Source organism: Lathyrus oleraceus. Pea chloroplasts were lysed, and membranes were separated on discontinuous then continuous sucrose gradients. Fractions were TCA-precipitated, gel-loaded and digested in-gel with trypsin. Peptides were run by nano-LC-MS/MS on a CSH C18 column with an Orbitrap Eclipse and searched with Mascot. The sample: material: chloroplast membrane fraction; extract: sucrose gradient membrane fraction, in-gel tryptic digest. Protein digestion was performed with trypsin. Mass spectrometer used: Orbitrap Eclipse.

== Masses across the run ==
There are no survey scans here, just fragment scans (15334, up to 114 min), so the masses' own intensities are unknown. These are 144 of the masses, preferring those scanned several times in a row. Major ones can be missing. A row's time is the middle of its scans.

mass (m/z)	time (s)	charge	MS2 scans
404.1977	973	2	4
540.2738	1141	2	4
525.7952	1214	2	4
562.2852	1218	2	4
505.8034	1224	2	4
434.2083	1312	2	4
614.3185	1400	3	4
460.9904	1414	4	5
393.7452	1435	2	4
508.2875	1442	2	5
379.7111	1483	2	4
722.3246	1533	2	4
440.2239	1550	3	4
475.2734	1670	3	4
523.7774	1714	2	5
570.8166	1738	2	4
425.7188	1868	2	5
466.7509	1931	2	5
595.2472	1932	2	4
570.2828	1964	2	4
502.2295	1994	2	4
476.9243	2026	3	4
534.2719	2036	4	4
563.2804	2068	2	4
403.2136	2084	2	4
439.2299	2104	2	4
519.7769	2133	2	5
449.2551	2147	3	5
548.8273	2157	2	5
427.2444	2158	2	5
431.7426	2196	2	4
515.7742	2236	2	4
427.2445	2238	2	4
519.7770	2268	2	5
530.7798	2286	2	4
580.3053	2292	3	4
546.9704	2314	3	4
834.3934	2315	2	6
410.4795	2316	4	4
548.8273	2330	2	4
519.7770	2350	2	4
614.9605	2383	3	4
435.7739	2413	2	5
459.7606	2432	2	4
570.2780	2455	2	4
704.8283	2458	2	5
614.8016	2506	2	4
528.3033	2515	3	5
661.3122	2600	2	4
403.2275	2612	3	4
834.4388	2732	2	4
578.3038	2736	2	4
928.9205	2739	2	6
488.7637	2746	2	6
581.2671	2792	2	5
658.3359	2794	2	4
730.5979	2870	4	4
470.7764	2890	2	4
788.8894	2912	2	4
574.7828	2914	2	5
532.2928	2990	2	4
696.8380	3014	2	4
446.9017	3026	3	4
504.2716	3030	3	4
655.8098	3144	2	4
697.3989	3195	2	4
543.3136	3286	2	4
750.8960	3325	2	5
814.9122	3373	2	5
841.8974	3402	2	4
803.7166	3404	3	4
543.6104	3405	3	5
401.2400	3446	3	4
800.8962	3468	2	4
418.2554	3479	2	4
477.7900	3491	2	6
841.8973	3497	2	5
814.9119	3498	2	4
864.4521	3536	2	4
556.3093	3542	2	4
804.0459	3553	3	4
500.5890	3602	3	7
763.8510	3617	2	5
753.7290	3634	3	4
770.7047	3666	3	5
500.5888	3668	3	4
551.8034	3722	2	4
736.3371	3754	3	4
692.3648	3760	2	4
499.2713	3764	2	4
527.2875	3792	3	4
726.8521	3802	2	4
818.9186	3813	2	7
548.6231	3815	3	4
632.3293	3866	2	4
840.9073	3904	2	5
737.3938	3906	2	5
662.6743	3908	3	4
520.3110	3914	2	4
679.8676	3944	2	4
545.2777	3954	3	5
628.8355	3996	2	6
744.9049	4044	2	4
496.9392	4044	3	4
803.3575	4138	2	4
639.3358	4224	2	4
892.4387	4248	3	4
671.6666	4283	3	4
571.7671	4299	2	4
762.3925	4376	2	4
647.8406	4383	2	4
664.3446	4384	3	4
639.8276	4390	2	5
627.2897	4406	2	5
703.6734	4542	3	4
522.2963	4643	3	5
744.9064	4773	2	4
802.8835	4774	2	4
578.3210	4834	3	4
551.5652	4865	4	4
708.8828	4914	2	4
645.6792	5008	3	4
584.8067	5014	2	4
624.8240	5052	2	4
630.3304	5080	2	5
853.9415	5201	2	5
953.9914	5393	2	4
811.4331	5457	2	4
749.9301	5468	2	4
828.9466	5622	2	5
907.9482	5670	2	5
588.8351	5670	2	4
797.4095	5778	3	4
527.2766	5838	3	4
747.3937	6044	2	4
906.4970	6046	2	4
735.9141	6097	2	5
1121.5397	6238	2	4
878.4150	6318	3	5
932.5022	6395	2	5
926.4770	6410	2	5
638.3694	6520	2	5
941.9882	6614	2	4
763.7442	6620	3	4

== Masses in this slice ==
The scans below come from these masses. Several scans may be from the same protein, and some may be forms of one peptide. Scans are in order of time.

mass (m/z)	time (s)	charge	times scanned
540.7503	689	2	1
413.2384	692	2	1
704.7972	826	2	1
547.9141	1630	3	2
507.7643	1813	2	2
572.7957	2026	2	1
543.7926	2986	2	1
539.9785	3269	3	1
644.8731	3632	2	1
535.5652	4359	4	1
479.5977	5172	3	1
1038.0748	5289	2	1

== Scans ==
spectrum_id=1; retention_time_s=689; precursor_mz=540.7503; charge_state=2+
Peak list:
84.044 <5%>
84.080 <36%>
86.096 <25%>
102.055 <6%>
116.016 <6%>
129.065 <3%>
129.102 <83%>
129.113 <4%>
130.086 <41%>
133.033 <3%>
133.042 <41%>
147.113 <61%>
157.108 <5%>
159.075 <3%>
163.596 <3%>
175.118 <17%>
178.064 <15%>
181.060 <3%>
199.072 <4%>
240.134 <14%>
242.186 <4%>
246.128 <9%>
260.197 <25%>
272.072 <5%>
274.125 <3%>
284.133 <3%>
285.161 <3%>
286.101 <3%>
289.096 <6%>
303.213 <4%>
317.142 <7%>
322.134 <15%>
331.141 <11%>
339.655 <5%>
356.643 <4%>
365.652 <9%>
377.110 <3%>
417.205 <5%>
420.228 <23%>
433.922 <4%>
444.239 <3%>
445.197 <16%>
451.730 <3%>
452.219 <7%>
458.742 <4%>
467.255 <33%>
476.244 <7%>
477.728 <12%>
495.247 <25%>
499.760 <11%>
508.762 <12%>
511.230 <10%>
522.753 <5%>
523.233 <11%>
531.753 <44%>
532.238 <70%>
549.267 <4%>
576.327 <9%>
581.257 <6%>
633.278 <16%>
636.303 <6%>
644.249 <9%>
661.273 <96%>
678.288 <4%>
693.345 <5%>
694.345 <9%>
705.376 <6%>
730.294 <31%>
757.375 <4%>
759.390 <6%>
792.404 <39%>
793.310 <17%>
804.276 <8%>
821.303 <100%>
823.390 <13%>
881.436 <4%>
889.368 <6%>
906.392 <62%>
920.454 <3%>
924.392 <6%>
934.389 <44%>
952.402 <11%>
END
Likeliest peptide: RC[Carbamidomethyl]QSEC[Carbamidomethyl]LK [99%]
From: Thionin-like protein (KIW84_075611, A0A9D4VUF7)
Fragment annotation: {"84.044": "immonium E-H2O", "84.080": "immonium K-NH3", "86.096": "immonium L/I", "102.055": "immonium E", "129.102": "y1-H2O+", "129.113": "a1+", "130.086": "y1-NH3+", "133.042": "immonium C(cam)", "147.113": "y1+", "242.186": "y2-H2O+", "246.128": "C[Carbamidomethyl]L-CO internal", "260.197": "y2+", "274.125": "C[Carbamidomethyl]L internal", "289.096": "C[Carbamidomethyl]Q internal", "317.142": "b2+", "322.134": "b5-H2O++", "331.141": "b5++", "417.205": "a3+", "420.228": "y3+", "445.197": "b3+", "549.267": "y4+", "633.278": "a5+", "636.303": "y5+", "644.249": "b5-NH3+", "661.273": "b5+", "793.310": "a6+", "804.276": "b6-NH3+", "821.303": "b6+", "906.392": "a7+", "924.392": "y7+", "934.389": "b7+"}

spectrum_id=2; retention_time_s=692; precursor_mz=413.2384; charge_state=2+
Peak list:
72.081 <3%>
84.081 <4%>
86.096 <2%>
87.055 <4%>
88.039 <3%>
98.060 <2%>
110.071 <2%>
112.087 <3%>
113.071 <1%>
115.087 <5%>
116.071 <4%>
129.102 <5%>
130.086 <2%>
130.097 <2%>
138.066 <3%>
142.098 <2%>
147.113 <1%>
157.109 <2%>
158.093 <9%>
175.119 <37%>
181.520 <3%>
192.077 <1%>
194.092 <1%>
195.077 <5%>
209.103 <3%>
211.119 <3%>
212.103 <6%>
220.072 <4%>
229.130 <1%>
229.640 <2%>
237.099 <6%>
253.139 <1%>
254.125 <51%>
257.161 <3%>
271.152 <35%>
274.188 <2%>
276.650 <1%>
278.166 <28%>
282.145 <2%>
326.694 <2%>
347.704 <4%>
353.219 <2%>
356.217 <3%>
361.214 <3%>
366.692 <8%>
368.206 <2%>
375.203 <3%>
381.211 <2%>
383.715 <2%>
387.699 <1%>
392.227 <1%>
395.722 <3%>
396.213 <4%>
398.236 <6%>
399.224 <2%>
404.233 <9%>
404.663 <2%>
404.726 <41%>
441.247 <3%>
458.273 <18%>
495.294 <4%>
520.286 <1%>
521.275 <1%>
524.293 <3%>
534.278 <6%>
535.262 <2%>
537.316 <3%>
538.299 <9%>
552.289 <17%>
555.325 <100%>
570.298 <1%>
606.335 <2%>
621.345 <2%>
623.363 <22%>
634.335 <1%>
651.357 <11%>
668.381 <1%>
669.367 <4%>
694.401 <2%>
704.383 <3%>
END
Likeliest peptide: NRPPSVR [99%]
From: Uncharacterized protein (KIW84_041558, A0A9D4XBU1)
Fragment annotation: {"72.081": "immonium V", "87.055": "a1+", "112.087": "immonium R-NH3", "157.109": "y1-H2O+", "158.093": "y1-NH3+", "175.119": "y1+", "229.640": "y4++", "253.139": "b2-H2O+", "254.125": "b2-NH3+", "257.161": "y2-NH3+", "271.152": "b2+", "274.188": "y2+", "276.650": "b5++", "278.166": "y5++", "282.145": "PPS internal", "347.704": "y6-NH3++", "356.217": "y6++", "368.206": "b3+", "381.211": "PPSV internal", "404.233": "prec-H2O++", "404.726": "prec-NH3++", "441.247": "y4-NH3+", "458.273": "y4+", "524.293": "a5+", "534.278": "b5-H2O+", "535.262": "b5-NH3+", "537.316": "y5-H2O+", "538.299": "y5-NH3+", "552.289": "b5+", "555.325": "y5+", "623.363": "a6+", "634.335": "b6-NH3+", "651.357": "b6+", "694.401": "y6-NH3+"}

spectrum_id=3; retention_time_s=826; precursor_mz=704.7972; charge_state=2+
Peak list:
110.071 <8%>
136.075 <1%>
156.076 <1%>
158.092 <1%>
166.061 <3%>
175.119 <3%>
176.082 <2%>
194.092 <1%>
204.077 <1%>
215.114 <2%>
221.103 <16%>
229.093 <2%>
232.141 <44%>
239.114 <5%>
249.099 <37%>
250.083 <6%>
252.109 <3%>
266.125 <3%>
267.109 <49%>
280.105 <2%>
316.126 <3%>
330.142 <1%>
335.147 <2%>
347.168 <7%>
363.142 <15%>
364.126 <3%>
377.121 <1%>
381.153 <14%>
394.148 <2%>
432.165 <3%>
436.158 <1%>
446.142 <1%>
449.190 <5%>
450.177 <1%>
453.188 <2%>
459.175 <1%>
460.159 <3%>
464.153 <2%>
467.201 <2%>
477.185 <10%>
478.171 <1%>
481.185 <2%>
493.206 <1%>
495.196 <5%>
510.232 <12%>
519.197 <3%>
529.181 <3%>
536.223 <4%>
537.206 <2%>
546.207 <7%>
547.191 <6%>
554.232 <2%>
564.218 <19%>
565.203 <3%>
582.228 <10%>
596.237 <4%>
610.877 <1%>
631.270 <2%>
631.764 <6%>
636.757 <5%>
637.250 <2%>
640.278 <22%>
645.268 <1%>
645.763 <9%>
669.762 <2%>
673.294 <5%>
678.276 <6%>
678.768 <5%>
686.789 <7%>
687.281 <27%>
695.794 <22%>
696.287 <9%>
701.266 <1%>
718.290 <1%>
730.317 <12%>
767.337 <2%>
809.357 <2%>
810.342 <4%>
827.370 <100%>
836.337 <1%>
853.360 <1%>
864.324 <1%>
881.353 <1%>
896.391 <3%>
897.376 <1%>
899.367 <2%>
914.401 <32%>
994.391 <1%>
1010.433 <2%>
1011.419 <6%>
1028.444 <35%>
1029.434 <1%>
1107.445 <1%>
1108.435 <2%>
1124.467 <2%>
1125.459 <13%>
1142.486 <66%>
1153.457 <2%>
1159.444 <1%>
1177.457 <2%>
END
Likeliest peptide: EHNNSPGYYDGR [99%]
From: a variant or close relative of Ribulose bisphosphate carboxylase small subunit, chloroplastic 3 (RBCS.3A, P07689)
Fragment annotation: {"110.071": "immonium H", "136.075": "immonium Y", "158.092": "y1-NH3+", "175.119": "y1+", "215.114": "y2-NH3+", "229.093": "NN internal", "232.141": "y2+", "239.114": "a2+", "249.099": "b2-H2O+", "252.109": "HN internal", "267.109": "b2+", "316.126": "NNS internal", "330.142": "y3-NH3+", "347.168": "y3+", "363.142": "b3-H2O+", "364.126": "b3-NH3+", "381.153": "b3+", "449.190": "y8-NH3++", "453.188": "HNNS internal", "467.201": "a4+", "477.185": "b4-H2O+", "478.171": "b4-NH3+", "493.206": "y4-NH3+", "495.196": "b4+", "510.232": "y4+", "554.232": "a5+", "564.218": "b5-H2O+", "565.203": "b5-NH3+", "582.228": "b5+", "596.237": "PGYYD internal", "631.270": "y11-H2O++", "631.764": "y11-NH3++", "640.278": "y11++", "673.294": "y5+", "695.794": "prec-H2O++", "696.287": "prec-NH3++", "718.290": "b7-H2O+", "730.317": "y6+", "809.357": "y7-H2O+", "810.342": "y7-NH3+", "827.370": "y7+", "881.353": "b8-H2O+", "896.391": "y8-H2O+", "897.376": "y8-NH3+", "899.367": "b8+", "914.401": "y8+", "1010.433": "y9-H2O+", "1011.419": "y9-NH3+", "1028.444": "y9+", "1125.459": "y10-NH3+", "1142.486": "y10+", "1159.444": "b10-H2O+", "1177.457": "b10+"}

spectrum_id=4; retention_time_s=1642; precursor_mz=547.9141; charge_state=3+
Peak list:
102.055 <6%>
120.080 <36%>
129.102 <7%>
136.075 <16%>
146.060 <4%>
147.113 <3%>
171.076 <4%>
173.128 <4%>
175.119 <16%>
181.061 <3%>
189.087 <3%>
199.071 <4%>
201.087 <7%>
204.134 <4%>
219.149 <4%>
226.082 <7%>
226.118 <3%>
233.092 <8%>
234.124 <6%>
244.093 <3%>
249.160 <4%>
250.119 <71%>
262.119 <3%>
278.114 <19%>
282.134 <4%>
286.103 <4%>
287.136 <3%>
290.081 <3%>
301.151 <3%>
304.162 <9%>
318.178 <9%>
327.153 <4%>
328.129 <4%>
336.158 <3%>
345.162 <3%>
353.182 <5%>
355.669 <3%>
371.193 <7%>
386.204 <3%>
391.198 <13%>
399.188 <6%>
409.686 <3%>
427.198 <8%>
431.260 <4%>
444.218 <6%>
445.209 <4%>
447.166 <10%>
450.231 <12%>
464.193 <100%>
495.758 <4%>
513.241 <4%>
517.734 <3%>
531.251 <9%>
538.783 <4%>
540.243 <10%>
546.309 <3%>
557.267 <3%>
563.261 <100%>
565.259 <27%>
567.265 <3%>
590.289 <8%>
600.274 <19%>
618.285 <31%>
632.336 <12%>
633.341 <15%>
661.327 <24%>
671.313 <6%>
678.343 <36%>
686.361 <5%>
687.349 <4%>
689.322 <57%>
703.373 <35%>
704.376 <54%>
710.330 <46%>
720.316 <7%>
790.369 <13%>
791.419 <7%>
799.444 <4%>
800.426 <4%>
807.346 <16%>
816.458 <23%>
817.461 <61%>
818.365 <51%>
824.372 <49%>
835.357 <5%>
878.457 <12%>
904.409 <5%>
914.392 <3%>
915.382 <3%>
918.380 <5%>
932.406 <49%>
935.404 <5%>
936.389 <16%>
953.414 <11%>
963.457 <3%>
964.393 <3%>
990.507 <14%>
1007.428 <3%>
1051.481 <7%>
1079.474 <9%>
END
Likeliest peptide: GRETSSAENFVC[Carbamidomethyl]ER [99%]
From: Thionin-like protein (KIW84_075611, A0A9D4VUF7)
Fragment annotation: {"102.055": "immonium E", "120.080": "immonium F", "171.076": "TS-H2O internal", "175.119": "y1+", "189.087": "TS internal", "201.087": "AE internal", "226.082": "EN-H2O internal", "234.124": "NF-CO internal", "244.093": "EN internal", "262.119": "NF internal", "282.134": "y4++", "287.136": "y2-NH3+", "290.081": "C[Carbamidomethyl]E internal", "304.162": "y2+", "336.158": "b7-H2O++", "345.162": "b7++", "355.669": "y5++", "409.686": "b8++", "427.198": "b4-NH3+", "444.218": "b4+", "447.166": "y3-NH3+", "464.193": "y3+", "513.241": "b5-H2O+", "531.251": "b5+", "540.243": "b10++", "563.261": "y4+", "590.289": "a6+", "600.274": "b6-H2O+", "618.285": "b6+", "661.327": "a7+", "671.313": "b7-H2O+", "689.322": "b7+", "710.330": "y5+", "790.369": "a8+", "807.346": "y6-NH3+", "818.365": "b8+", "824.372": "y6+", "904.409": "a9+", "914.392": "b9-H2O+", "915.382": "b9-NH3+", "932.406": "b9+", "935.404": "y7-H2O+", "936.389": "y7-NH3+", "953.414": "y7+", "1007.428": "y8-NH3+", "1051.481": "a10+", "1079.474": "b10+"}
Likely co-fragmented peptide: NYIASNLNGK/2 at m/z 547.29, with y1+ 147.113, y2+ 204.134, b2+ 278.114, y3+ 318.178, b3+ 391.198, y4+ 431.260, y6+ 632.336, y7+ 703.373, y8+ 816.458

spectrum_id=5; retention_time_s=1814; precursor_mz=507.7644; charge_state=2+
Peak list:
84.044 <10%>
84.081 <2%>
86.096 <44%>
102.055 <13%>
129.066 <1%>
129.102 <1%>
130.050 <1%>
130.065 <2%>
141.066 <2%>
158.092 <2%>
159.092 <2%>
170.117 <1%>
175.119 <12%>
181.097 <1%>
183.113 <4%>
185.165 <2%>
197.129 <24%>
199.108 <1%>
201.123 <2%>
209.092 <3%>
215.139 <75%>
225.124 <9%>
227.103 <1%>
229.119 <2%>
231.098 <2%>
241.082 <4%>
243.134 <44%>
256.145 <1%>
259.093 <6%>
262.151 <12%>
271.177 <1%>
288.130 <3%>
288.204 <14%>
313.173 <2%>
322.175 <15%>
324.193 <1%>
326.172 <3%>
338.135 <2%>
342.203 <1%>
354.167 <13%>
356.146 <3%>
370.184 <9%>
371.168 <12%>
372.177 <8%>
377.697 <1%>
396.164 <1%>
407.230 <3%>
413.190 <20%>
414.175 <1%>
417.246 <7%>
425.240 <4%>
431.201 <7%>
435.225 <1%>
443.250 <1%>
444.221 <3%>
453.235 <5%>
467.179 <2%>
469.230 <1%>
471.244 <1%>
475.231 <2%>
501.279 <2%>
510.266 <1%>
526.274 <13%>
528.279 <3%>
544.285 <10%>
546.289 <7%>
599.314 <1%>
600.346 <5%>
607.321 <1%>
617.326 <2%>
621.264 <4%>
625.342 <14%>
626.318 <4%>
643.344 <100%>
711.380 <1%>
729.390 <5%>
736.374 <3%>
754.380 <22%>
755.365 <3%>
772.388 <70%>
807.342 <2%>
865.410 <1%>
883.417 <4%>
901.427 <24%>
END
Likeliest peptide: LQ[Deamidated]EPEKNR [99%]
From: RNA helicase (KIW84_077044, A0A9D4VYH1)
Fragment annotation: {"84.044": "immonium E-H2O", "84.081": "immonium K-NH3", "86.096": "immonium L/I", "102.055": "immonium E", "158.092": "y1-NH3+", "175.119": "y1+", "215.139": "a2+", "225.124": "b2-H2O+", "243.134": "b2+", "313.173": "y5-H2O++", "322.175": "y5++", "354.167": "b3-H2O+", "372.177": "b3+", "377.697": "y6-H2O++", "417.246": "y3+", "469.230": "b4+", "528.279": "y4-H2O+", "546.289": "y4+", "625.342": "y5-H2O+", "626.318": "y5-NH3+", "643.344": "y5+", "754.380": "y6-H2O+", "755.365": "y6-NH3+", "772.388": "y6+", "883.417": "y7-H2O+", "901.427": "y7+"}

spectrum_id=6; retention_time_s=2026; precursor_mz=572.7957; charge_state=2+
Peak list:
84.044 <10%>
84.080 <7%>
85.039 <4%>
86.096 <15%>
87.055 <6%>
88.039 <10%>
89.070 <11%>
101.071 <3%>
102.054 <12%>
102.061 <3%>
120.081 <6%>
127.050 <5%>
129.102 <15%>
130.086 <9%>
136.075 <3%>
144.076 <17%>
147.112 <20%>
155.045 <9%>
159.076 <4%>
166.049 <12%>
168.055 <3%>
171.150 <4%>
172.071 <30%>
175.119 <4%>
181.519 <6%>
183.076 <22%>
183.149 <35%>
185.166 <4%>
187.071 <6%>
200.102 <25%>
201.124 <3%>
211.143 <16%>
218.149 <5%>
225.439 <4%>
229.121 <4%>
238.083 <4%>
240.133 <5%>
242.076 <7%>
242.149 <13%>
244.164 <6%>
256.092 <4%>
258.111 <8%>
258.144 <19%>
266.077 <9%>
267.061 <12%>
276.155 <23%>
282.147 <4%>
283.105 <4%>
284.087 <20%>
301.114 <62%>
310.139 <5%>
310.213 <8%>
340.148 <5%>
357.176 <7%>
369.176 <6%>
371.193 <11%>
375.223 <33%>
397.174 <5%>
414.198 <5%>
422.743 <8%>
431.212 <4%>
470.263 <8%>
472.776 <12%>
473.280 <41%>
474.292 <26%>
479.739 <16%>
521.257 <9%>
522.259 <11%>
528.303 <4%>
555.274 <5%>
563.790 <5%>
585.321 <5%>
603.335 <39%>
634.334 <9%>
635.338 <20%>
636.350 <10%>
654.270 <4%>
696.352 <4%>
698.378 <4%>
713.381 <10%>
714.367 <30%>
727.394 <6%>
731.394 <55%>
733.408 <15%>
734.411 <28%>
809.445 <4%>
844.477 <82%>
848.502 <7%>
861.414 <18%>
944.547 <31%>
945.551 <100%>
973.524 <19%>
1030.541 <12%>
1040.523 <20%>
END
Likeliest peptide: NGELQEVVEK [99%]
From: Monothiol glutaredoxin-S14 (KIW84_033446, A0A9D4XWX3)
Fragment annotation: {"84.044": "immonium E-H2O", "84.080": "immonium K-NH3", "86.096": "immonium L/I", "87.055": "a1+", "101.071": "immonium Q", "102.054": "immonium E", "129.102": "y1-H2O+", "130.086": "y1-NH3+", "144.076": "a2+", "147.112": "y1+", "155.045": "b2-NH3+", "159.076": "GE-CO internal", "172.071": "b2+", "187.071": "GE internal", "242.149": "LQ internal", "258.111": "QE internal", "258.144": "y2-H2O+", "276.155": "y2+", "283.105": "b3-H2O+", "284.087": "b3-NH3+", "301.114": "b3+", "357.176": "QEV internal", "371.193": "ELQ internal", "375.223": "y3+", "397.174": "b4-NH3+", "414.198": "b4+", "422.743": "y7++", "470.263": "LQEV internal", "474.292": "y4+", "563.790": "prec-H2O++", "585.321": "y5-H2O+", "603.335": "y5+", "654.270": "b6-NH3+", "713.381": "y6-H2O+", "714.367": "y6-NH3+", "731.394": "y6+", "844.477": "y7+", "973.524": "y8+", "1030.541": "y9+"}

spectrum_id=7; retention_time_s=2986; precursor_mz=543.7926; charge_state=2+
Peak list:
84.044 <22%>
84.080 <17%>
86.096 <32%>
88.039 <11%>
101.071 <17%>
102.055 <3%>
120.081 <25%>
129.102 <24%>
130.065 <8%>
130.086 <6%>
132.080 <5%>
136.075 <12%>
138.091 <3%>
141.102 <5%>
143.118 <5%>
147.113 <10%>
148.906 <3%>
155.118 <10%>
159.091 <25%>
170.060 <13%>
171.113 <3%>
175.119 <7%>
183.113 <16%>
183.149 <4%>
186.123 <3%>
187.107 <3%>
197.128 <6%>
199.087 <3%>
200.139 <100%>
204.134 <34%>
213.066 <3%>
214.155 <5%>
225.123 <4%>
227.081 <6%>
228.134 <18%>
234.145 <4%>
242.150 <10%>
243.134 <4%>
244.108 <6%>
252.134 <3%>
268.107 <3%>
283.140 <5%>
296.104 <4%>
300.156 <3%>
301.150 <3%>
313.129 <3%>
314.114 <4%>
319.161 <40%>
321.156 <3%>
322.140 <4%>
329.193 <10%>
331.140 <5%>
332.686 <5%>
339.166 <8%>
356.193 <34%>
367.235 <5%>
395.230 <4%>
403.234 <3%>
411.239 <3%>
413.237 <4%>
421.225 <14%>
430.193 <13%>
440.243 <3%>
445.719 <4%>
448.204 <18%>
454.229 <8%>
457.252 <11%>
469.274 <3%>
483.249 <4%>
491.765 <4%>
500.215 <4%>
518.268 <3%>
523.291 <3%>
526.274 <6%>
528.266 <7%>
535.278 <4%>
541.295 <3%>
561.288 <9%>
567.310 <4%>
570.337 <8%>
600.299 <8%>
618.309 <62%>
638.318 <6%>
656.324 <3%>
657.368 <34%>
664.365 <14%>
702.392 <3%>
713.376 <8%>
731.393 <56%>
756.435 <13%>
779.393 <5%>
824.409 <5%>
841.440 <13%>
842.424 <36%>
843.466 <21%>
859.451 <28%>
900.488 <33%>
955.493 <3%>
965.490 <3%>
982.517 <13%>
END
Likeliest peptide: NLQLGLEN[Deamidated]GK [99%]
From: Thylakoid lumenal 17.9 kDa protein, chloroplastic (KIW84_051717, A0A9D5AB14)
Fragment annotation: {"84.044": "immonium E-H2O", "84.080": "immonium K-NH3", "86.096": "immonium L/I", "101.071": "immonium Q", "102.055": "immonium E", "129.102": "y1-H2O+", "130.086": "y1-NH3+", "143.118": "LG-CO internal", "147.113": "y1+", "171.113": "LG internal", "186.123": "y2-H2O+", "187.107": "y2-NH3+", "200.139": "a2+", "204.134": "y2+", "214.155": "LQ-CO internal", "225.123": "LE-H2O internal", "228.134": "b2+", "242.150": "LQ internal", "243.134": "LE internal", "300.156": "GLE internal", "301.150": "y3-H2O+", "319.161": "y3+", "339.166": "b3-NH3+", "356.193": "b3+", "413.237": "LGLE internal", "421.225": "y8-H2O++", "430.193": "y4-H2O+", "448.204": "y4+", "469.274": "b4+", "535.278": "prec-NH3++", "561.288": "y5+", "600.299": "y6-H2O+", "618.309": "y6+", "713.376": "y7-H2O+", "731.393": "y7+", "841.440": "y8-H2O+", "842.424": "y8-NH3+", "859.451": "y8+"}

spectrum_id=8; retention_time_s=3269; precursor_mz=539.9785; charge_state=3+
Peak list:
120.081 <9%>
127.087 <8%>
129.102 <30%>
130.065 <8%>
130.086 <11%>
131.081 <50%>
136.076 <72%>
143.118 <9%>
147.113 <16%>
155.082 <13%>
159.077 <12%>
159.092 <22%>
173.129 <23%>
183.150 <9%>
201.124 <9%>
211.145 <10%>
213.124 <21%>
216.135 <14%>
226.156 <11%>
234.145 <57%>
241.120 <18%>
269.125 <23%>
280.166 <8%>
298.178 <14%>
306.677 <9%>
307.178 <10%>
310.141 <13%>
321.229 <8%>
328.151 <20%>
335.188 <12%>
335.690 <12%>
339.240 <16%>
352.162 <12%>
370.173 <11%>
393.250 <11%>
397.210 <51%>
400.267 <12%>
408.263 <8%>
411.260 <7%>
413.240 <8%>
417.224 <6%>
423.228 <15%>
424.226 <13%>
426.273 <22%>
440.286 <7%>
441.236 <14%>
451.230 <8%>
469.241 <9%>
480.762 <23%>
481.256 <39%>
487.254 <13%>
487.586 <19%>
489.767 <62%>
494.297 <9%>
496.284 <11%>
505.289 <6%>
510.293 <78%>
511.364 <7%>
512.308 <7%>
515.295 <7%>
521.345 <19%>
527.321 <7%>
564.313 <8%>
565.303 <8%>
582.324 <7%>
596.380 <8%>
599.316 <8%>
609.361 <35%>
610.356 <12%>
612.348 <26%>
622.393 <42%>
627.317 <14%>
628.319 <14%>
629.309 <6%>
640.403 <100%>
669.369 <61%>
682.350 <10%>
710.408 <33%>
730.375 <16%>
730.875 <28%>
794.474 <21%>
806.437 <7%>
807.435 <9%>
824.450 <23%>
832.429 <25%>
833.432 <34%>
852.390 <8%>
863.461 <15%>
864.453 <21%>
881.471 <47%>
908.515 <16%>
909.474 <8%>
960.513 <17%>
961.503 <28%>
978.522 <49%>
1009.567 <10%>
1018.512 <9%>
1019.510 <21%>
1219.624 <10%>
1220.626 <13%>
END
Likeliest peptide: KPLSITPGNTVLYSK [99%]
From: 20 kDa chaperonin, chloroplastic (KIW84_040675, A0A9D4X7V9)
Fragment annotation: {"127.087": "PG-CO internal", "129.102": "y1-H2O+", "130.086": "y1-NH3+", "136.076": "immonium Y", "147.113": "y1+", "155.082": "PG internal", "173.129": "LS-CO internal", "183.150": "PL-CO internal", "201.124": "LS internal", "211.145": "PL internal", "216.135": "y2-H2O+", "226.156": "b2+", "234.145": "y2+", "269.125": "PGN internal", "280.166": "PLS-H2O internal", "298.178": "PLS internal", "321.229": "b3-H2O+", "339.240": "b3+", "370.173": "TPGN internal", "397.210": "y3+", "408.263": "b4-H2O+", "411.260": "PLSI internal", "426.273": "b4+", "441.236": "y8++", "469.241": "PGNTV internal", "480.762": "y9-H2O++", "481.256": "y9-NH3++", "489.767": "y9++", "496.284": "b10-H2O++", "505.289": "b10++", "510.293": "y4+", "512.308": "PLSIT internal", "521.345": "b5-H2O+", "582.324": "PGNTVL internal", "609.361": "y5+", "622.393": "b6-H2O+", "640.403": "b6+", "710.408": "y6+", "794.474": "b8+", "806.437": "y7-H2O+", "807.435": "y7-NH3+", "824.450": "y7+", "863.461": "y8-H2O+", "864.453": "y8-NH3+", "881.471": "y8+", "908.515": "b9+", "960.513": "y9-H2O+", "961.503": "y9-NH3+", "978.522": "y9+", "1009.567": "b10+"}

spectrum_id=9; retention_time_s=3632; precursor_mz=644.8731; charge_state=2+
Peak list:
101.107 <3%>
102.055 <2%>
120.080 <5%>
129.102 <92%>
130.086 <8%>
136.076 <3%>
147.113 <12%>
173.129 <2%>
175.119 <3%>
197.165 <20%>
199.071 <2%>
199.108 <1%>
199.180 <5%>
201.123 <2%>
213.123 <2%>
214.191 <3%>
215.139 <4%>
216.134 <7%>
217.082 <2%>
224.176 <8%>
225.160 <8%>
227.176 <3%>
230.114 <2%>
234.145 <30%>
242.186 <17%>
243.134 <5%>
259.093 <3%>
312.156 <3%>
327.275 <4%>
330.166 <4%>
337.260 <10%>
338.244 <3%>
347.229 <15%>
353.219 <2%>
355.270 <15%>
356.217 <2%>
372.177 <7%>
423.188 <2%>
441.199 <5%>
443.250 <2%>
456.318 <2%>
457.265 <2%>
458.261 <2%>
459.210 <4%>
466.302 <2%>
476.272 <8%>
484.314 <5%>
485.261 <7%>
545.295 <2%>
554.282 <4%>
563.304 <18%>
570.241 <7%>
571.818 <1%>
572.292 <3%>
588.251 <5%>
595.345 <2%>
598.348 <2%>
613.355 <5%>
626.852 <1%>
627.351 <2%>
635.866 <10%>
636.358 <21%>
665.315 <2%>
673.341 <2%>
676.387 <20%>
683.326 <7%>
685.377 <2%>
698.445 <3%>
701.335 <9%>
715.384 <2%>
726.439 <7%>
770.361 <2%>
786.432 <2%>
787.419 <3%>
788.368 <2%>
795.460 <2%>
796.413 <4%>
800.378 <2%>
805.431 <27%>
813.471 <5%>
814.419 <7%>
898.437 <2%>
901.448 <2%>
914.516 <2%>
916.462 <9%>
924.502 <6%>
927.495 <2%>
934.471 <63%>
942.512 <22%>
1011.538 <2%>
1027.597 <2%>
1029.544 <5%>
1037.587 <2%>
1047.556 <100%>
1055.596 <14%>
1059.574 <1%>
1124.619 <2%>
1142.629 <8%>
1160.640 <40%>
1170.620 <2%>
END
Likeliest peptide: KLIEELSELSK [99%]
From: Chaperone protein dnaJ A6 (KIW84_052724, A0A9D4WQT0)
Fragment annotation: {"101.107": "a1+", "102.055": "immonium E", "129.102": "y1-H2O+", "130.086": "y1-NH3+", "147.113": "y1+", "173.129": "LS-CO internal", "199.071": "SE-H2O internal", "199.180": "LI-CO internal", "201.123": "LS internal", "214.191": "a2+", "215.139": "IE-CO internal", "216.134": "y2-H2O+", "217.082": "SE internal", "224.176": "b2-H2O+", "225.160": "b2-NH3+", "227.176": "LI internal", "234.145": "y2+", "242.186": "b2+", "243.134": "IE internal", "259.093": "EE internal", "312.156": "ELS-H2O internal", "327.275": "a3+", "330.166": "ELS internal", "337.260": "b3-H2O+", "338.244": "b3-NH3+", "347.229": "y3+", "355.270": "b3+", "356.217": "LIE internal", "372.177": "IEE internal", "443.250": "LSEL internal", "456.318": "a4+", "458.261": "y4-H2O+", "459.210": "EELS internal", "466.302": "b4-H2O+", "476.272": "y4+", "484.314": "b4+", "485.261": "LIEE internal", "545.295": "y5-H2O+", "563.304": "y5+", "571.818": "b10++", "595.345": "b5-H2O+", "613.355": "b5+", "635.866": "prec-H2O++", "636.358": "prec-NH3++", "676.387": "y6+", "698.445": "a6+", "726.439": "b6+", "787.419": "y7-H2O+", "795.460": "b7-H2O+", "805.431": "y7+", "813.471": "b7+", "914.516": "a8+", "916.462": "y8-H2O+", "924.502": "b8-H2O+", "934.471": "y8+", "942.512": "b8+", "1027.597": "a9+", "1029.544": "y9-H2O+", "1037.587": "b9-H2O+", "1047.556": "y9+", "1055.596": "b9+", "1124.619": "b10-H2O+", "1142.629": "b10+", "1160.640": "y10+"}

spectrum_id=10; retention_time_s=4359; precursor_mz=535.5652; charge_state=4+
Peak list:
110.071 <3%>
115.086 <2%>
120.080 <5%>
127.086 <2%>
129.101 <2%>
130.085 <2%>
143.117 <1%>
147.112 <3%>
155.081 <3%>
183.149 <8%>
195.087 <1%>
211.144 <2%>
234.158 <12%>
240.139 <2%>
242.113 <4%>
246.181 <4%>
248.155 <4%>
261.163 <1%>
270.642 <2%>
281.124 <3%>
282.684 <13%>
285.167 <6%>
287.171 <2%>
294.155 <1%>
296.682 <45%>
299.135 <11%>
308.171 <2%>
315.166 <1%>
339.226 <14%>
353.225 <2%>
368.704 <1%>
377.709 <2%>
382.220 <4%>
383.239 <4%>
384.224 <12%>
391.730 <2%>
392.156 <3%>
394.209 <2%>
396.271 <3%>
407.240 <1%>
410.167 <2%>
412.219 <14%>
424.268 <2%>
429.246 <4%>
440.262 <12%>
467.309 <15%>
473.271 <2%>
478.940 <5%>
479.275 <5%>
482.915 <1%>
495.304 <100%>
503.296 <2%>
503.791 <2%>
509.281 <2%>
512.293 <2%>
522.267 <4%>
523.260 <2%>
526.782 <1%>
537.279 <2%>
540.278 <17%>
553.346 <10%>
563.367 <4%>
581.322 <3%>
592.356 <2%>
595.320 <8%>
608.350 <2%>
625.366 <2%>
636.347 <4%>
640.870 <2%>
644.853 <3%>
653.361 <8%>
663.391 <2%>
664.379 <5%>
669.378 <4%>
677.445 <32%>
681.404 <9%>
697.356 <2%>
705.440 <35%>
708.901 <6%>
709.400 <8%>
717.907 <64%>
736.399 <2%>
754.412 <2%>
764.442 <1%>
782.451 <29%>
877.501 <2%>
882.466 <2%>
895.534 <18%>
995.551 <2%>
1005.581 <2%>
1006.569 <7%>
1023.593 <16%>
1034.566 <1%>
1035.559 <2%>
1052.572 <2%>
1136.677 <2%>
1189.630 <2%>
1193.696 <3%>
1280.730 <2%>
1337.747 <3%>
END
Likeliest peptide: AGRPIPIPGSGIQITQLGHVK [99%]
From: Chloroplast stem-loop binding protein of 41 kDa b (KIW84_030679, A0A9D4XT18)
Fragment annotation: {"110.071": "immonium H", "127.086": "PG-CO internal", "129.101": "y1-H2O+", "130.085": "y1-NH3+", "147.112": "y1+", "155.081": "PG internal", "183.149": "PI-CO internal", "195.087": "GH internal", "211.144": "PI internal", "242.113": "PGS internal", "246.181": "y2+", "248.155": "b5++", "285.167": "b3+", "294.155": "GHV internal", "296.682": "b6++", "299.135": "PGSG internal", "308.171": "LGH internal", "315.166": "GSGI internal", "353.225": "b7++", "382.220": "b4+", "383.239": "y3+", "391.730": "y7++", "407.240": "LGHV internal", "412.219": "PGSGI internal", "424.268": "GRPI internal", "440.262": "y4+", "467.309": "a5+", "478.940": "y14+++", "479.275": "y14+++ isotope", "495.304": "b5+", "503.296": "y9-H2O++", "503.791": "y9-NH3++", "540.278": "PGSGIQ internal", "553.346": "y5+", "592.356": "b6+", "640.870": "y12++", "664.379": "y6-NH3+", "669.378": "y13++", "677.445": "a7+", "681.404": "y6+", "705.440": "b7+", "708.901": "y14-H2O++", "709.400": "y14-H2O++ isotope", "717.907": "y14++", "764.442": "y7-H2O+", "782.451": "y7+", "895.534": "y8+", "1005.581": "y9-H2O+", "1006.569": "y9-NH3+", "1023.593": "y9+", "1136.677": "y10+", "1193.696": "y11+", "1280.730": "y12+", "1337.747": "y13+"}

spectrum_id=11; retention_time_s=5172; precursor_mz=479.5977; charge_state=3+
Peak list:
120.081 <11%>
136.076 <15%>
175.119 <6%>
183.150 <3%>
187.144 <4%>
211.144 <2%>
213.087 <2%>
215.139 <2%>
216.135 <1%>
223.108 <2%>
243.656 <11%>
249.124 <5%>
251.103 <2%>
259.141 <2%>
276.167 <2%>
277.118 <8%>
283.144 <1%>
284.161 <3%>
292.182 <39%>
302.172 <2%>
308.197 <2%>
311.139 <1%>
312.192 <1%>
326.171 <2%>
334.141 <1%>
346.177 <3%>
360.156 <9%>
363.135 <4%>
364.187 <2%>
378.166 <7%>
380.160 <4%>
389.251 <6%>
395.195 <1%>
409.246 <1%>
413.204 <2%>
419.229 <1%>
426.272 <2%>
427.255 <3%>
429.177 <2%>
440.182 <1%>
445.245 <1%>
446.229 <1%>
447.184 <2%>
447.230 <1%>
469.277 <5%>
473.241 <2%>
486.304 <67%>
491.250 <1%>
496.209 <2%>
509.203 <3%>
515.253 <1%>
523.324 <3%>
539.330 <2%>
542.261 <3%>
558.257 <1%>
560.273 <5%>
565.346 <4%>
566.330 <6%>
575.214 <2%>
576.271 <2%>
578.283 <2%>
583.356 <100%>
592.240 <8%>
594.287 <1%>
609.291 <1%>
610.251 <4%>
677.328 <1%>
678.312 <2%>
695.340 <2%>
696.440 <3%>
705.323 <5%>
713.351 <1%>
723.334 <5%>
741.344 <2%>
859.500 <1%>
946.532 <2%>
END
Likeliest peptide: FETLSYLPPLTR [99%]
From: Ribulose bisphosphate carboxylase small subunit, chloroplastic 3 (RBCS.3A, P07689) (or a close relative)
Fragment annotation: {"120.081": "immonium F", "136.076": "immonium Y", "175.119": "y1+", "183.150": "LP-CO internal", "187.144": "TL-CO internal", "211.144": "LP internal", "215.139": "TL internal", "223.108": "SY-CO internal", "243.656": "y4++", "249.124": "a2+", "251.103": "SY internal", "259.141": "y2-NH3+", "276.167": "y2+", "277.118": "b2+", "284.161": "TLS-H2O internal", "292.182": "y5++", "302.172": "TLS internal", "308.197": "LPP internal", "312.192": "PLT internal", "346.177": "LSY-H2O internal", "360.156": "b3-H2O+", "364.187": "LSY internal", "378.166": "b3+", "389.251": "y3+", "409.246": "PPLT internal", "469.277": "y4-NH3+", "473.241": "b4-H2O+", "486.304": "y4+", "491.250": "b4+", "560.273": "b5-H2O+", "565.346": "y5-H2O+", "566.330": "y5-NH3+", "578.283": "b5+", "583.356": "y5+", "696.440": "y6+", "713.351": "a6+", "723.334": "b6-H2O+", "741.344": "b6+", "859.500": "y7+", "946.532": "y8+"}

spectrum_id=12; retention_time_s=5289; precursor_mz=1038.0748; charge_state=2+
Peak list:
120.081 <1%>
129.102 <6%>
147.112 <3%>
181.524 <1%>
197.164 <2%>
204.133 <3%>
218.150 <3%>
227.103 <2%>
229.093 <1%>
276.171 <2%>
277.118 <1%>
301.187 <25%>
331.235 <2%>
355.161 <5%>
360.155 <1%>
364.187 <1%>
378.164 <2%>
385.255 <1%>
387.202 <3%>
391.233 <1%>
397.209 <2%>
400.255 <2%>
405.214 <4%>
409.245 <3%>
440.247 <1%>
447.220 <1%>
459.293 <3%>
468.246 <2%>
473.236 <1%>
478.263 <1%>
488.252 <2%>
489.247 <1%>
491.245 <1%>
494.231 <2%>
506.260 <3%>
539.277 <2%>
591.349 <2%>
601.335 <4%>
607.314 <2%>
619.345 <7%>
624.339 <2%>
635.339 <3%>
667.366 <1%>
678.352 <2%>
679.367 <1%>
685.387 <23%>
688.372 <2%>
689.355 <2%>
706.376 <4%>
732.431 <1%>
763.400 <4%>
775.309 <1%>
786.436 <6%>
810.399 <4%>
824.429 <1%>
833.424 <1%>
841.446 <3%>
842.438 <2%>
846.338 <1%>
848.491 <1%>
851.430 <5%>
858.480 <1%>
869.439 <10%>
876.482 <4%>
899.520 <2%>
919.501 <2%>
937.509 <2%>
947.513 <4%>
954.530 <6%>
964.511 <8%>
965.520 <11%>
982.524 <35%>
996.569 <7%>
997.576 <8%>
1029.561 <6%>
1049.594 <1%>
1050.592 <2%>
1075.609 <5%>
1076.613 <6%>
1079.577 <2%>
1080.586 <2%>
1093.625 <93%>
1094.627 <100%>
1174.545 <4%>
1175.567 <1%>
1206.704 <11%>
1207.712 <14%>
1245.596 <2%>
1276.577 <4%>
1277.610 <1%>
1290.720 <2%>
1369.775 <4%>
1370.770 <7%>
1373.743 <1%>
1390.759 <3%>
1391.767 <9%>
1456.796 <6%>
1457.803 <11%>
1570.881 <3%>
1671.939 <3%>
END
Likeliest peptide: KFETLSYLPPLTPEQLAK [99%]
From: a variant or close relative of Ribulose bisphosphate carboxylase small subunit, chloroplastic 3 (RBCS.3A, P07689)
Fragment annotation: {"120.081": "immonium F", "129.102": "y1-H2O+", "147.112": "y1+", "218.150": "y2+", "227.103": "PE internal", "276.171": "b2+", "277.118": "FE internal", "331.235": "y3+", "355.161": "PEQ internal", "360.155": "FET-H2O internal", "364.187": "LSY internal", "378.164": "FET internal", "387.202": "b3-H2O+", "405.214": "b3+", "409.245": "PPLT internal", "459.293": "y4+", "468.246": "PEQL internal", "478.263": "a4+", "488.252": "b4-H2O+", "506.260": "b4+", "591.349": "a5+", "601.335": "b5-H2O+", "619.345": "b5+", "635.339": "PPLTPE internal", "685.387": "y6+", "688.372": "b6-H2O+", "689.355": "b6-NH3+", "706.376": "b6+", "786.436": "y7+", "841.446": "a7+", "851.430": "b7-H2O+", "869.439": "b7+", "899.520": "y8+", "954.530": "a8+", "964.511": "b8-H2O+", "965.520": "y17-NH3++", "982.524": "b8+", "996.569": "y9+", "997.576": "y9+ isotope", "1029.561": "prec-NH3++", "1075.609": "y10-H2O+", "1076.613": "y10-H2O+ isotope", "1079.577": "b9+", "1080.586": "b9+ isotope", "1093.625": "y10+", "1094.627": "y10+ isotope", "1206.704": "y11+", "1207.712": "y11+ isotope", "1369.775": "y12+", "1373.743": "b12-NH3+", "1390.759": "b12+", "1456.796": "y13+"}

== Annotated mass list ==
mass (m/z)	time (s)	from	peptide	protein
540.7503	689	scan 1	RC[Carbamidomethyl]QSEC[Carbamidomethyl]LK	Thionin-like protein (A0A9D4VUF7)
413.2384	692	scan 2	NRPPSVR	Uncharacterized protein (A0A9D4XBU1)
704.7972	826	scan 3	EHNNSPGYYDGR	a variant or close relative of RBCS.3A
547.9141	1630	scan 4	GRETSSAENFVC[Carbamidomethyl]ER	Thionin-like protein (A0A9D4VUF7)
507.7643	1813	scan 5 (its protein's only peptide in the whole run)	LQ[Deamidated]EPEKNR	RNA helicase (A0A9D4VYH1) (rests on one peptide)
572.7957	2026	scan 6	NGELQEVVEK	Monothiol glutaredoxin-S14 (A0A9D4XWX3)
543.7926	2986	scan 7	NLQLGLEN[Deamidated]GK	Thylakoid lumenal 17.9 kDa protein, chloroplastic (A0A9D5AB14)
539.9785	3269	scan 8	KPLSITPGNTVLYSK	20 kDa chaperonin, chloroplastic (A0A9D4X7V9)
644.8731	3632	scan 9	KLIEELSELSK	Chaperone protein dnaJ A6 (A0A9D4WQT0)
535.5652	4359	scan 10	AGRPIPIPGSGIQITQLGHVK	Chloroplast stem-loop binding protein of 41 kDa b (A0A9D4XT18)
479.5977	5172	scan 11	FETLSYLPPLTR	RBCS.3A (or a close relative)
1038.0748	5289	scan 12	KFETLSYLPPLTPEQLAK	a variant or close relative of RBCS.3A

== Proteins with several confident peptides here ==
- Scans 1 and 4: 2 peptides of Thionin-like protein (KIW84_075611, A0A9D4VUF7). These scans cover residues 39-52 and 112-119 of its 125 residues.
- Scans 3, 11 and 12: 3 peptides of Ribulose bisphosphate carboxylase small subunit, chloroplastic 3 (RBCS.3A, P07689) or of its close relatives.